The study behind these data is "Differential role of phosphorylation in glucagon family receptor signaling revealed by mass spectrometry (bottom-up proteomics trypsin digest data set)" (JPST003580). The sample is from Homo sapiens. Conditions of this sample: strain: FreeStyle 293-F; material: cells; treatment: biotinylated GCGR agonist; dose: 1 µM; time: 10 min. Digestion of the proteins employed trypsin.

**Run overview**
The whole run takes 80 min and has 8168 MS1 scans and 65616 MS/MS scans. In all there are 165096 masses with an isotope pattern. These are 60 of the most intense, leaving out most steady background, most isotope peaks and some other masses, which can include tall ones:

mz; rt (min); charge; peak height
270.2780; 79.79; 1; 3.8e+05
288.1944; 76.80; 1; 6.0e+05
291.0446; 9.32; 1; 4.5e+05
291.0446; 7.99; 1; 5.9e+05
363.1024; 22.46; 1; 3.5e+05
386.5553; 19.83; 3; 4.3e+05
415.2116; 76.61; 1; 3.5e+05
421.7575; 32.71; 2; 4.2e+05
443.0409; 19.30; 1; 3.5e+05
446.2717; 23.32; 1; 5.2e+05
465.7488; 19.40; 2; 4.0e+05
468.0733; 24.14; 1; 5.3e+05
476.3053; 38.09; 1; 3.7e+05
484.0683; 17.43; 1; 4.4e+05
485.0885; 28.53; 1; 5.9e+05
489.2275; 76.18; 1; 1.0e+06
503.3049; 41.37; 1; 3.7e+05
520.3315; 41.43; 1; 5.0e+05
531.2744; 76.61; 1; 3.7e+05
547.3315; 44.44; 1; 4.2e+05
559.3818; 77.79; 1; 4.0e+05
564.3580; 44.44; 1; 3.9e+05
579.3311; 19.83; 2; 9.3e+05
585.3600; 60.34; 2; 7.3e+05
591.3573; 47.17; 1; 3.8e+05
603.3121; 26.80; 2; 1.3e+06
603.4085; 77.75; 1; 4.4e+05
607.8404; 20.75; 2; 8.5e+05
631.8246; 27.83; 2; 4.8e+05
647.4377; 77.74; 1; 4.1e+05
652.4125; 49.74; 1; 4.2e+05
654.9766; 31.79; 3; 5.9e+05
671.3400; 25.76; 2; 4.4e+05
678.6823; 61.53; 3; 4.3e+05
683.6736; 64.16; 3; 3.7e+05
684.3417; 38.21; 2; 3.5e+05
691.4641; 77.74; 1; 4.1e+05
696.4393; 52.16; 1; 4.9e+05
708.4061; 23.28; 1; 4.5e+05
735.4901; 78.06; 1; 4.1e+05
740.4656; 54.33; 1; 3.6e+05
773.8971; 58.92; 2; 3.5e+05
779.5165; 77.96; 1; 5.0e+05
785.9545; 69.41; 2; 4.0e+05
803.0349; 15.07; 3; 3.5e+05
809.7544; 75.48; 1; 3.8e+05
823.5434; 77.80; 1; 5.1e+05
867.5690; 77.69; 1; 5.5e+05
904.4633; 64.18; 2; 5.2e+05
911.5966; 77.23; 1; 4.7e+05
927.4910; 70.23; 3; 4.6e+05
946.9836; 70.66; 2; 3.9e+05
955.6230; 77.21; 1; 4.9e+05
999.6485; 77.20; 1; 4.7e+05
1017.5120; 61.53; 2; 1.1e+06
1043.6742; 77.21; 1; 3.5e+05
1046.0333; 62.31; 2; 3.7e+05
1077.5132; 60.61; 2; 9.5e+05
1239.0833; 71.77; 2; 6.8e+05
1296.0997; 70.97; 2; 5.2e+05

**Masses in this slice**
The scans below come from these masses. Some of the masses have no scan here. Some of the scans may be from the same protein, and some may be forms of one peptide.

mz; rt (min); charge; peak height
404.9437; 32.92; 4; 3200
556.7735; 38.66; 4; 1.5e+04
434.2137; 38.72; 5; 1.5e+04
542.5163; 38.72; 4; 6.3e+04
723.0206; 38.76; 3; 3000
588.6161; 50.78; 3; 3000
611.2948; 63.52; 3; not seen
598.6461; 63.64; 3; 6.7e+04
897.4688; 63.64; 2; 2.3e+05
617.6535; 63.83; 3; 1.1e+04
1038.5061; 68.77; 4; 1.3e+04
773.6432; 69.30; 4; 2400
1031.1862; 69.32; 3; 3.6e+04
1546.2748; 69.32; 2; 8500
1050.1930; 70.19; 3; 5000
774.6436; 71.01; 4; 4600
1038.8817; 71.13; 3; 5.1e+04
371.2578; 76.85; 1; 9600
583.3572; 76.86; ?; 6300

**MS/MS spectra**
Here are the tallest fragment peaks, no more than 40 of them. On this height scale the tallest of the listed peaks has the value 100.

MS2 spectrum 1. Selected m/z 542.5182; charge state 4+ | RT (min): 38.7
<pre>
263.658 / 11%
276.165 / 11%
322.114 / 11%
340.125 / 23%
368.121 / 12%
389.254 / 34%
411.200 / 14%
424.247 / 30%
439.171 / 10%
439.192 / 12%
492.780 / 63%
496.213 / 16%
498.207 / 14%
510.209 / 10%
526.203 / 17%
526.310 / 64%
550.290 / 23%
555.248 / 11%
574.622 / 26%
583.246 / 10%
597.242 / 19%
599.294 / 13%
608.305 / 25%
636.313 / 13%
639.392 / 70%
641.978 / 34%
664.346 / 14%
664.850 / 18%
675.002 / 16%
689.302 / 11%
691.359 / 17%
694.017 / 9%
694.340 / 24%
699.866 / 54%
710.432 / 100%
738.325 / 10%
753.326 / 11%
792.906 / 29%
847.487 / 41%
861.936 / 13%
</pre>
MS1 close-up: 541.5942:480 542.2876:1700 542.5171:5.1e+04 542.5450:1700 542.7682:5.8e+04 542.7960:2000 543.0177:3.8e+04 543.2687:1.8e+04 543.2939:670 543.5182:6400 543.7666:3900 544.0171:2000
Rank 1: SGVSDHWALDDHHALHLTR (prob. 99%)
From: Methylcrotonoyl-CoA carboxylase beta chain, mitochondrial (MCCC2, Q9HCC0)
Peak identities:
710.432 y6
639.392 y5
526.310 y4
492.780 y8^2
699.866 y12^2
847.487 y7
389.254 y3
641.978 y16^3
424.247 y7^2
792.906 y13^2
574.622 y14^3
340.125 internal SDH
550.290 y9^2
664.850 y11^2 M+1
526.203 internal SDHW
691.359 y12-17^2
675.002 y17^3
664.346 y11^2
599.294 y10-17^2
439.192 internal VSDH
368.121 internal DDH
322.114 internal SDH-18
263.658 y4^2
555.248 a6
276.165 y2
583.246 b6
510.209 internal DHWA
439.171 internal DHW
694.017 y18^3

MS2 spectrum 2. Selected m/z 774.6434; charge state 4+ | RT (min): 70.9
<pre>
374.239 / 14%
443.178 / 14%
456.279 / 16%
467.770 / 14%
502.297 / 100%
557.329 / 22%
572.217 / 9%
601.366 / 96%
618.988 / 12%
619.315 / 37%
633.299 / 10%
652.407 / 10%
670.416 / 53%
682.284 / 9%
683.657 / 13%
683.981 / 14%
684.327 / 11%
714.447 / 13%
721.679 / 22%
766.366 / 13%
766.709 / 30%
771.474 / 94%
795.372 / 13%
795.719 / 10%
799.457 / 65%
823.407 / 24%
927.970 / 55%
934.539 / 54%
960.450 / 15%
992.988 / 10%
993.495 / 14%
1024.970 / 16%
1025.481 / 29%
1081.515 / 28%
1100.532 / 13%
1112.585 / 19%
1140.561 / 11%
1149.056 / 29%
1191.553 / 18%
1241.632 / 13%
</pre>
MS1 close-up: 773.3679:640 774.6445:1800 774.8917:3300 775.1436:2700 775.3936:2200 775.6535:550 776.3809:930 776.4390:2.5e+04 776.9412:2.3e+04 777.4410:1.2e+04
Rank 1: KLDVTIEPSEEPLFPADELYGIVGANLK + a calcium ion in place of two protons (+37.947 Da) (site open) (prob. 90%)
From: Methylcrotonoyl-CoA carboxylase beta chain, mitochondrial (MCCC2, Q9HCC0)
Peak identities:
502.297 y5
601.366 y6
771.474 y8
799.457 b7
927.970 y17^2
934.539 y9
670.416 b6
1149.056 y21^2
1025.481 b18^2 M+1
1081.515 b19^2
557.329 b5
1112.585 b10
1191.553 b21^2
456.279 b4
1024.970 b18^2
374.239 y3
467.770 y9^2
443.178 internal EPSE
1241.632 b11
714.447 y7
1100.532 y20^2
652.407 b6-18

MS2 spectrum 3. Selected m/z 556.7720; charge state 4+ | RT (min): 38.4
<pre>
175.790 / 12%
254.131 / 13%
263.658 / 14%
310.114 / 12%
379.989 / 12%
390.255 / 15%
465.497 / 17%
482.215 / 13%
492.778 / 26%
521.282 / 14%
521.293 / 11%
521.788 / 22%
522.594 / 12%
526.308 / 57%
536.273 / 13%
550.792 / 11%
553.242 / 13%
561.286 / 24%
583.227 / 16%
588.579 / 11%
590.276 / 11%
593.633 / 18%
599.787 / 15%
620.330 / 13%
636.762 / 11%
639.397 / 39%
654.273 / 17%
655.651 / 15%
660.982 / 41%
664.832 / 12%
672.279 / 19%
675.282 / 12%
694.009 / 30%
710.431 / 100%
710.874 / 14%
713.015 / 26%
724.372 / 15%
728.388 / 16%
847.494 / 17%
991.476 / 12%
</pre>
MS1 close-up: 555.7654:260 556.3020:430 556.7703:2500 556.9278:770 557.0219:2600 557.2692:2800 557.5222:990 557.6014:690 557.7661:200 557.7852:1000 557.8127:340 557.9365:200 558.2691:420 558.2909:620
Rank 1: SGVSDHWALDDH[Carbamidomethyl]HALHLTR (prob. 25%); else [Carbamidomethyl]-SGVSDHWALDDHHALHLTR (prob. 20%); else SGVSDH[Carbamidomethyl]WALDDHHALHLTR (prob. 10%); else SGVSDHWALDD[Carbamidomethyl]HHALHLTR (prob. 5%); else none of these (prob. 40%)
These differ only in where the modification sits.
From: Methylcrotonoyl-CoA carboxylase beta chain, mitochondrial (MCCC2, Q9HCC0), if the peptide is right
Peak identities for the first candidate:
710.431 y6
526.308 y4
660.982 y16^3
639.397 y5
694.009 y17^3
713.015 y18^3
593.633 y14^3
847.494 y7
728.388 y12^2
263.658 y4^2
310.114 internal DH[Carbamidomethyl]
521.293 y8^2

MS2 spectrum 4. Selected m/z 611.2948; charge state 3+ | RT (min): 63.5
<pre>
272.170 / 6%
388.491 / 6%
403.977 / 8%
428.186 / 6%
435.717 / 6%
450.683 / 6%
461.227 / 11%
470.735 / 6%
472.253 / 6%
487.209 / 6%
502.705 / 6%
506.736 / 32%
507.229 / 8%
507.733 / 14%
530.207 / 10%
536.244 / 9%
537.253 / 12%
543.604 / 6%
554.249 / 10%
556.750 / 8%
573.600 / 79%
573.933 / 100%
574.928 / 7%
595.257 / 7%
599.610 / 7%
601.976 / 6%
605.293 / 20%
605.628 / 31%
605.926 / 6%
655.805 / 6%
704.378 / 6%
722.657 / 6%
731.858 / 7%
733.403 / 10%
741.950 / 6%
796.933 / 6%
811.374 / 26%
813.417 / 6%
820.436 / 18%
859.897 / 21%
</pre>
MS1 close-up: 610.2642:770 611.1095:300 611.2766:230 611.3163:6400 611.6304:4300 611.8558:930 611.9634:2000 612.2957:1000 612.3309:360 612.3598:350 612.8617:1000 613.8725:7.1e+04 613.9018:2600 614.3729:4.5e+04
Rank 1: LPC[Carbamidomethyl]IYLVDSGGAYLPR with a calcium ion in place of two protons (+37.947 Da); the site is not settled (prob. 40%); else none of these (prob. 60%)
From: Methylcrotonoyl-CoA carboxylase beta chain, mitochondrial (MCCC2, Q9HCC0), if the peptide is right
Peak identities:
573.933 y15^3 M+1
573.600 y15^3
605.628 prec-17^3
811.374 y14^2
859.897 y15^2
605.293 prec-18^3
820.436 y8
733.403 y7
487.209 y9^2
272.170 y2

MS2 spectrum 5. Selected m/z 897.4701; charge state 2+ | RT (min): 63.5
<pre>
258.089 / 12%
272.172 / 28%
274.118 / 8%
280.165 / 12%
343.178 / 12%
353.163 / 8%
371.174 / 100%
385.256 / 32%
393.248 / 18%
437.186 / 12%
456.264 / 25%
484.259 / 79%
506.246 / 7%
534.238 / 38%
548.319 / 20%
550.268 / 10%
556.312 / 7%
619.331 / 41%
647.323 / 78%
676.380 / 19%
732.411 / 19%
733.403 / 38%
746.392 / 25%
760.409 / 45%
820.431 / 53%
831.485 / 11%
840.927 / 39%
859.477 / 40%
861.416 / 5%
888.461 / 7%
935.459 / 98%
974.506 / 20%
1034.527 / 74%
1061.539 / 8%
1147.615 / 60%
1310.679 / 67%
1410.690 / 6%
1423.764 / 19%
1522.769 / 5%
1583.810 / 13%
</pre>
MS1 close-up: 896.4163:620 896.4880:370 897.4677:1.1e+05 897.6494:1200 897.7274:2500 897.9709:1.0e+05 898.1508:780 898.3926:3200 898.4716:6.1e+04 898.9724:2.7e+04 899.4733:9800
Rank 1: LPC[Carbamidomethyl]IYLVDSGGAYLPR (prob. 99%)
From: Methylcrotonoyl-CoA carboxylase beta chain, mitochondrial (MCCC2, Q9HCC0)
Peak identities:
371.174 b3
935.459 y9
484.259 b4
647.323 b5
1034.527 y10
1310.679 y12
1147.615 y11
820.431 y8
760.409 b6
619.331 a5
859.477 b7
840.927 y15^2
733.403 y7
534.238 internal PC[Carbamidomethyl]IY
385.256 y3
272.172 y2
746.392 internal PC[Carbamidomethyl]IYLV
456.264 a4
548.319 y4
974.506 b8
1423.764 y13
732.411 a6
676.380 y6
1583.810 y14
437.186 internal C[Carbamidomethyl]IY
258.089 internal PC[Carbamidomethyl]
343.178 a3
831.485 a7
550.268 internal C[Carbamidomethyl]IYL
353.163 b3-18
1061.539 b9
888.461 prec-18^2
1522.769 b14

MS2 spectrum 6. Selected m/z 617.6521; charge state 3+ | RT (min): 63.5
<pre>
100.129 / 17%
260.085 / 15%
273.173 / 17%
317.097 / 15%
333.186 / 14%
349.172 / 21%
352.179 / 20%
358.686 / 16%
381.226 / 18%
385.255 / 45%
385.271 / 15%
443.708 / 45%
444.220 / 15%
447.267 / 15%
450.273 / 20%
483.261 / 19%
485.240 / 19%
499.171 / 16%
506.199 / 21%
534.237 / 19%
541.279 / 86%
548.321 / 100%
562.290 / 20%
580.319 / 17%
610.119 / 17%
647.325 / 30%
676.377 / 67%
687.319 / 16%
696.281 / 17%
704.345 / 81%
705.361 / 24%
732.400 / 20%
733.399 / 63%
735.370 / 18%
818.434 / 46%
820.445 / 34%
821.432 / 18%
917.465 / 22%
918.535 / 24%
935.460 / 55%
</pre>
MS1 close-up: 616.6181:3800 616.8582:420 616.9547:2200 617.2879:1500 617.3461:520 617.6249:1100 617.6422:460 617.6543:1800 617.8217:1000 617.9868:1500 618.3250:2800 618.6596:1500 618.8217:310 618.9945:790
Compared with scan 5, this peptide measures about 57.01 Da heavier. Shared peaks include scan 5's y3, y4, y6, y7, y8 and y9. Shifted by that mass: scan 5's b4 to 541.279, b5 to 704.345.
Rank 1: [Carbamidomethyl]-LPC[Carbamidomethyl]IYLVDSGGAYLPR (prob. 70%); else none of these (prob. 30%)
From: Methylcrotonoyl-CoA carboxylase beta chain, mitochondrial (MCCC2, Q9HCC0), if the peptide is right
Peak identities:
548.321 y4
541.279 b4
704.345 b5
676.377 y6
733.399 y7
935.460 y9
385.255 y3
820.445 y8
647.325 y12-17^2
534.237 internal PC[Carbamidomethyl]IY
358.686 y7-17^2

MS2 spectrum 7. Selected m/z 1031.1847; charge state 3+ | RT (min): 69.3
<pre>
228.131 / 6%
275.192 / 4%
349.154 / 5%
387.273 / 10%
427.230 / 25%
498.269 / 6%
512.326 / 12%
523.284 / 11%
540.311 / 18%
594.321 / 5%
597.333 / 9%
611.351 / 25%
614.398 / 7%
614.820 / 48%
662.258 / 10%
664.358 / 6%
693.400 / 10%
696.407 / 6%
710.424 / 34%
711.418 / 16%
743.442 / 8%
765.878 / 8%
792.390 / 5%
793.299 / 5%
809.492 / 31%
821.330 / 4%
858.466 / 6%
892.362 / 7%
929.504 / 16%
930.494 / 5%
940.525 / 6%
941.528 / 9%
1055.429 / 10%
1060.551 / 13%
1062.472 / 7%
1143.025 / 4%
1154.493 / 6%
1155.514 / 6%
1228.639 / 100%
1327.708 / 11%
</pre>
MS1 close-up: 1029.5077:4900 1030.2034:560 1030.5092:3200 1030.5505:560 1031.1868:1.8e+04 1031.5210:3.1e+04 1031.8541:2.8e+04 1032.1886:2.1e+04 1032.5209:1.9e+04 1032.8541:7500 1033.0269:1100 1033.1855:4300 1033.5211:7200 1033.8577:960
Rank 1: NIAQIAVVMGSC[Carbamidomethyl]TAGGAYVPAMADENIIVR (prob. 99%)
From: Methylcrotonoyl-CoA carboxylase beta chain, mitochondrial (MCCC2, Q9HCC0)
Peak identities:
1228.639 y11
614.820 y11^2
710.424 b7
809.492 b8
427.230 b4
611.351 b6
540.311 b5
929.504 y8
1060.551 y9
1327.708 y12
523.284 b5-17
387.273 y3
693.400 b7-17
743.442 y6
614.398 y5
228.131 b2
664.358 y12^2
940.525 b9
858.466 y7
594.321 b6-17

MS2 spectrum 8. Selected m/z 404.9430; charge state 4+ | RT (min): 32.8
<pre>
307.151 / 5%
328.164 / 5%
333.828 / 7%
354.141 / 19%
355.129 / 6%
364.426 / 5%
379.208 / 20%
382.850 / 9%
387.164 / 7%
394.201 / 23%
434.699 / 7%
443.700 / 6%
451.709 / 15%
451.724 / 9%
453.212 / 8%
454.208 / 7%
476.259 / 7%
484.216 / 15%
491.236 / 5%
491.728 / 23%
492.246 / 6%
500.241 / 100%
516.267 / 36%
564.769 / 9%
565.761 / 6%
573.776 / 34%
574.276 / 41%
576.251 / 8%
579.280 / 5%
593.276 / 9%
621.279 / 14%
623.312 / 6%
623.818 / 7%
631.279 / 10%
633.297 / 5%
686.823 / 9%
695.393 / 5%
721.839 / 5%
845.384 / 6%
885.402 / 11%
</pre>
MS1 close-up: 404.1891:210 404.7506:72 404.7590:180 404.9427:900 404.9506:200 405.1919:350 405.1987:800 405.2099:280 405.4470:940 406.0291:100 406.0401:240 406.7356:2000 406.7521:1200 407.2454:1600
Rank 1: [Carbamidomethyl]-QADVFPDRDHFGR (prob. 40%); else QAD[Carbamidomethyl]VFPDRDHFGR (prob. 15%); else none of these (prob. 45%)
These differ only in where the modification sits.
From: Methylcrotonoyl-CoA carboxylase beta chain, mitochondrial (MCCC2, Q9HCC0), if the peptide is right
Peak identities for the first candidate:
500.241 y8^2
574.276 y9^2 M+1
516.267 y4
573.776 y9^2
491.728 y8-17^2
394.201 y6^2
379.208 y3
354.141 b3-18
484.216 internal PDRD
451.709 y7^2
885.402 y7-17
382.850 y9^3
564.769 y9-18^2
453.212 b4-18
387.164 internal DRD
333.828 y8^3
623.818 y10^2 M+1
355.129 b3-17
623.312 y10^2
491.236 y8-18^2

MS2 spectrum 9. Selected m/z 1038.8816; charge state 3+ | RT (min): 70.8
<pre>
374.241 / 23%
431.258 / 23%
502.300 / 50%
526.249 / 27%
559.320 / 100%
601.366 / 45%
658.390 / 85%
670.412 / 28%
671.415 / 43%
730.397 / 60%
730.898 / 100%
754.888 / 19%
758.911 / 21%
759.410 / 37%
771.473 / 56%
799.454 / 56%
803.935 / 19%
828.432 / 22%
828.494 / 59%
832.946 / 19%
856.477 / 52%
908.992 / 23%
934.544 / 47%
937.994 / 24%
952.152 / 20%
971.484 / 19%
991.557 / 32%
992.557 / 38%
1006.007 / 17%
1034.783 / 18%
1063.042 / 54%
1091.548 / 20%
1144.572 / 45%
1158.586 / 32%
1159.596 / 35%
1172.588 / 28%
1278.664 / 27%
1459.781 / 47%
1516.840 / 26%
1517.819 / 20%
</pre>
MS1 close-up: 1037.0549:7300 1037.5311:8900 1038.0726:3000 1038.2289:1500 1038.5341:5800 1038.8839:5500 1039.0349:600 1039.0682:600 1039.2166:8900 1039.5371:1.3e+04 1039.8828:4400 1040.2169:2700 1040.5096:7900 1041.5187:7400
Rank 1: KLDVTIEPSEE[Carbamidomethyl]PLFPADELYGIVGANLK (prob. 15%); else KLDVTIEPSE[Carbamidomethyl]EPLFPADELYGIVGANLK (prob. 15%); else KLDVTIE[Carbamidomethyl]PSEEPLFPADELYGIVGANLK (prob. 5%); else none of these (prob. 65%)
These differ only in where the modification sits.
From: Methylcrotonoyl-CoA carboxylase beta chain, mitochondrial (MCCC2, Q9HCC0), if the peptide is right
Peak identities for the first candidate:
730.898 y14^2 M+1
730.397 y14^2
799.454 b7
771.473 y8
502.300 y5
934.544 y9
1459.781 y14
601.366 y6
1158.586 y21^2
670.412 b6
1172.588 b20^2
526.249 internal EE[Carbamidomethyl]PL
374.241 y3
908.992 y17^2
828.432 b14^2
803.935 y15^2
754.888 b13^2

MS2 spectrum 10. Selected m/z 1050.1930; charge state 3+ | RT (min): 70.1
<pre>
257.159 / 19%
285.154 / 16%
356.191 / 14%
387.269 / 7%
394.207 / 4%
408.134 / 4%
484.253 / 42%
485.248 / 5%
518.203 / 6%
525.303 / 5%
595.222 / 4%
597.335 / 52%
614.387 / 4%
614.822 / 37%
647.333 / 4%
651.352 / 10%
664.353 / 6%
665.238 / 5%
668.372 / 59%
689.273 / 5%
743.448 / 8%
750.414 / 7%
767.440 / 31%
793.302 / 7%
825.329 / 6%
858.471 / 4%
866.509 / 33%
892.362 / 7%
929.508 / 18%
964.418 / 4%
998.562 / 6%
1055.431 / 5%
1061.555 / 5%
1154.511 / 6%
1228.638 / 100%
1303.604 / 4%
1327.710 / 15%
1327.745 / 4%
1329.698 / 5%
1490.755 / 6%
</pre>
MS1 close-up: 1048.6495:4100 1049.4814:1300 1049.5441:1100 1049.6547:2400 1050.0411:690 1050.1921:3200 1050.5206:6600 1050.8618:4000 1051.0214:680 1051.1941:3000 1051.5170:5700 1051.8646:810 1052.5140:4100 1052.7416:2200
Relative to scan 7, this peptide measures about 57.02 Da heavier. Shared peaks include scan 7's y5, y6, y7, y8, y11, y11^2, y12 and y12^2. Shifted by that mass: that scan's b2 to 285.154, b4 to 484.253, b5 to 597.335, b6 to 668.372, b7 to 767.440.
Rank 1: [Carbamidomethyl]-NIAQIAVVMGSC[Carbamidomethyl]TAGGAYVPAMADENIIVR (prob. 75%); else none of these (prob. 25%)
From: Methylcrotonoyl-CoA carboxylase beta chain, mitochondrial (MCCC2, Q9HCC0), if the peptide is right
Peak identities:
1228.638 y11
668.372 b6
597.335 b5
484.253 b4
614.822 y11^2
866.509 b8
767.440 b7
257.159 a2
929.508 y8
285.154 b2
1327.710 y12
356.191 b3
651.352 b6-17
743.448 y6
387.269 y3
750.414 b7-17
664.353 y12^2
1490.755 y13
858.471 y7
614.387 y5

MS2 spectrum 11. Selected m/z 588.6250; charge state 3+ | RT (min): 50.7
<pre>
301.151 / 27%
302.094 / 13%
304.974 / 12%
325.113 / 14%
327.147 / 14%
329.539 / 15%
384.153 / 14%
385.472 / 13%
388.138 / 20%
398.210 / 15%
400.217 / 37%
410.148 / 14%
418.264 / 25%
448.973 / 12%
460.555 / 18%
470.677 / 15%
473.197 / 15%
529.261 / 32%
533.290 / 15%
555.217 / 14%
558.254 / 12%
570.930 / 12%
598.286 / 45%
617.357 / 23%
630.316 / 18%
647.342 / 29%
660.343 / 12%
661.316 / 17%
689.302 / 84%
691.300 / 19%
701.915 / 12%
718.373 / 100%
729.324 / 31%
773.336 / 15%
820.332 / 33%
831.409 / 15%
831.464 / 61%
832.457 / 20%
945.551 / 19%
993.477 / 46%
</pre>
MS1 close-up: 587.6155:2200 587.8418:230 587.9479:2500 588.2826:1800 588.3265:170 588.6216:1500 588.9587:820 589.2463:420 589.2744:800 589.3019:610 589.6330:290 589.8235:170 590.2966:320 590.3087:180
Rank 1: [Carbamidomethyl]-VSGVEC[Carbamidomethyl]MIIANDATVK (prob. 75%); else none of these (prob. 25%)
From: Methylcrotonoyl-CoA carboxylase beta chain, mitochondrial (MCCC2, Q9HCC0), if the peptide is right
Peak identities:
718.373 y7
689.302 b6
831.464 y8
400.217 b4
820.332 b7
529.261 b5
647.342 y6
301.151 b3
418.264 y4
630.316 y6-17
533.290 y5

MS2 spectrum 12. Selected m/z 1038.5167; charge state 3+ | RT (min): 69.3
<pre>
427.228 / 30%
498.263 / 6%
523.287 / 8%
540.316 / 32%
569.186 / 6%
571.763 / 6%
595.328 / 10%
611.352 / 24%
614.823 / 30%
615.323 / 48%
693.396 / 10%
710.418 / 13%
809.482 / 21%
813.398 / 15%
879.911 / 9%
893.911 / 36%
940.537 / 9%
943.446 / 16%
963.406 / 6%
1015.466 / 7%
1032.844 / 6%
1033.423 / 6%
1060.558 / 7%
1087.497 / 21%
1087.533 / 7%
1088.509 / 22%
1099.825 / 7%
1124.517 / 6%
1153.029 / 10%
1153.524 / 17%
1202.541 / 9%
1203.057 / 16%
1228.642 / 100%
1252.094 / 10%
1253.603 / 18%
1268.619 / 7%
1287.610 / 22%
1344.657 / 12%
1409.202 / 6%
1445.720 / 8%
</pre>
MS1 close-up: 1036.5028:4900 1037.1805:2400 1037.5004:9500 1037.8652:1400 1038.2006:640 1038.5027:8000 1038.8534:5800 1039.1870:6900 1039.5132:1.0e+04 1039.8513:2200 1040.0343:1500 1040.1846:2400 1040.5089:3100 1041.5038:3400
Rank 1: unknown

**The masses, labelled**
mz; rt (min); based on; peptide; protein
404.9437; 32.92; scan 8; [Carbamidomethyl]-QADVFPDRDHFGR (only a guess); MCCC2, if the peptide is right
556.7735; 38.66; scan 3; SGVSDHWALDDH[Carbamidomethyl]HALHLTR (only a guess); MCCC2, if the peptide is right
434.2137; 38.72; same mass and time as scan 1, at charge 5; SGVSDHWALDDHHALHLTR; MCCC2
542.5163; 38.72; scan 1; SGVSDHWALDDHHALHLTR; MCCC2
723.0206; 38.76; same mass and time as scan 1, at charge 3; SGVSDHWALDDHHALHLTR; MCCC2
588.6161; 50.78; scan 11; [Carbamidomethyl]-VSGVEC[Carbamidomethyl]MIIANDATVK (uncertain); MCCC2, if the peptide is right
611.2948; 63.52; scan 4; LPC[Carbamidomethyl]IYLVDSGGAYLPR with a calcium ion in place of two protons (+37.947 Da) (unlocalised) (only a guess); MCCC2, if the peptide is right
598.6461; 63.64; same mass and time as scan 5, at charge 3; LPC[Carbamidomethyl]IYLVDSGGAYLPR; MCCC2
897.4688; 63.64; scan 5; LPC[Carbamidomethyl]IYLVDSGGAYLPR; MCCC2
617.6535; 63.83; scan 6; [Carbamidomethyl]-LPC[Carbamidomethyl]IYLVDSGGAYLPR (uncertain); MCCC2, if the peptide is right
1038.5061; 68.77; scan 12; unlabelled; -
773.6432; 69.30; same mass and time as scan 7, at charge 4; NIAQIAVVMGSC[Carbamidomethyl]TAGGAYVPAMADENIIVR; MCCC2
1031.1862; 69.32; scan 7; NIAQIAVVMGSC[Carbamidomethyl]TAGGAYVPAMADENIIVR; MCCC2
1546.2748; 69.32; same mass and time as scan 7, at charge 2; NIAQIAVVMGSC[Carbamidomethyl]TAGGAYVPAMADENIIVR; MCCC2
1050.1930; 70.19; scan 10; [Carbamidomethyl]-NIAQIAVVMGSC[Carbamidomethyl]TAGGAYVPAMADENIIVR (uncertain); MCCC2, if the peptide is right
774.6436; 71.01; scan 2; KLDVTIEPSEEPLFPADELYGIVGANLK plus a calcium ion in place of two protons (+37.947 Da), site not determined; MCCC2
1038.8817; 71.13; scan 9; KLDVTIEPSEE[Carbamidomethyl]PLFPADELYGIVGANLK (only a guess); MCCC2, if the peptide is right
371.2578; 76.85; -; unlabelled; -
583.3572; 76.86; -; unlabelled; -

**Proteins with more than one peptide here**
- Scans 1, 2, 5 and 7: 4 peptides of Methylcrotonoyl-CoA carboxylase beta chain, mitochondrial (MCCC2, Q9HCC0). These scans cover residues 165-180, 205-234, 270-288 and 299-326 of its 563 residues. Scans 3, 4, 6, 8, 9, 10 and 11 may belong here too.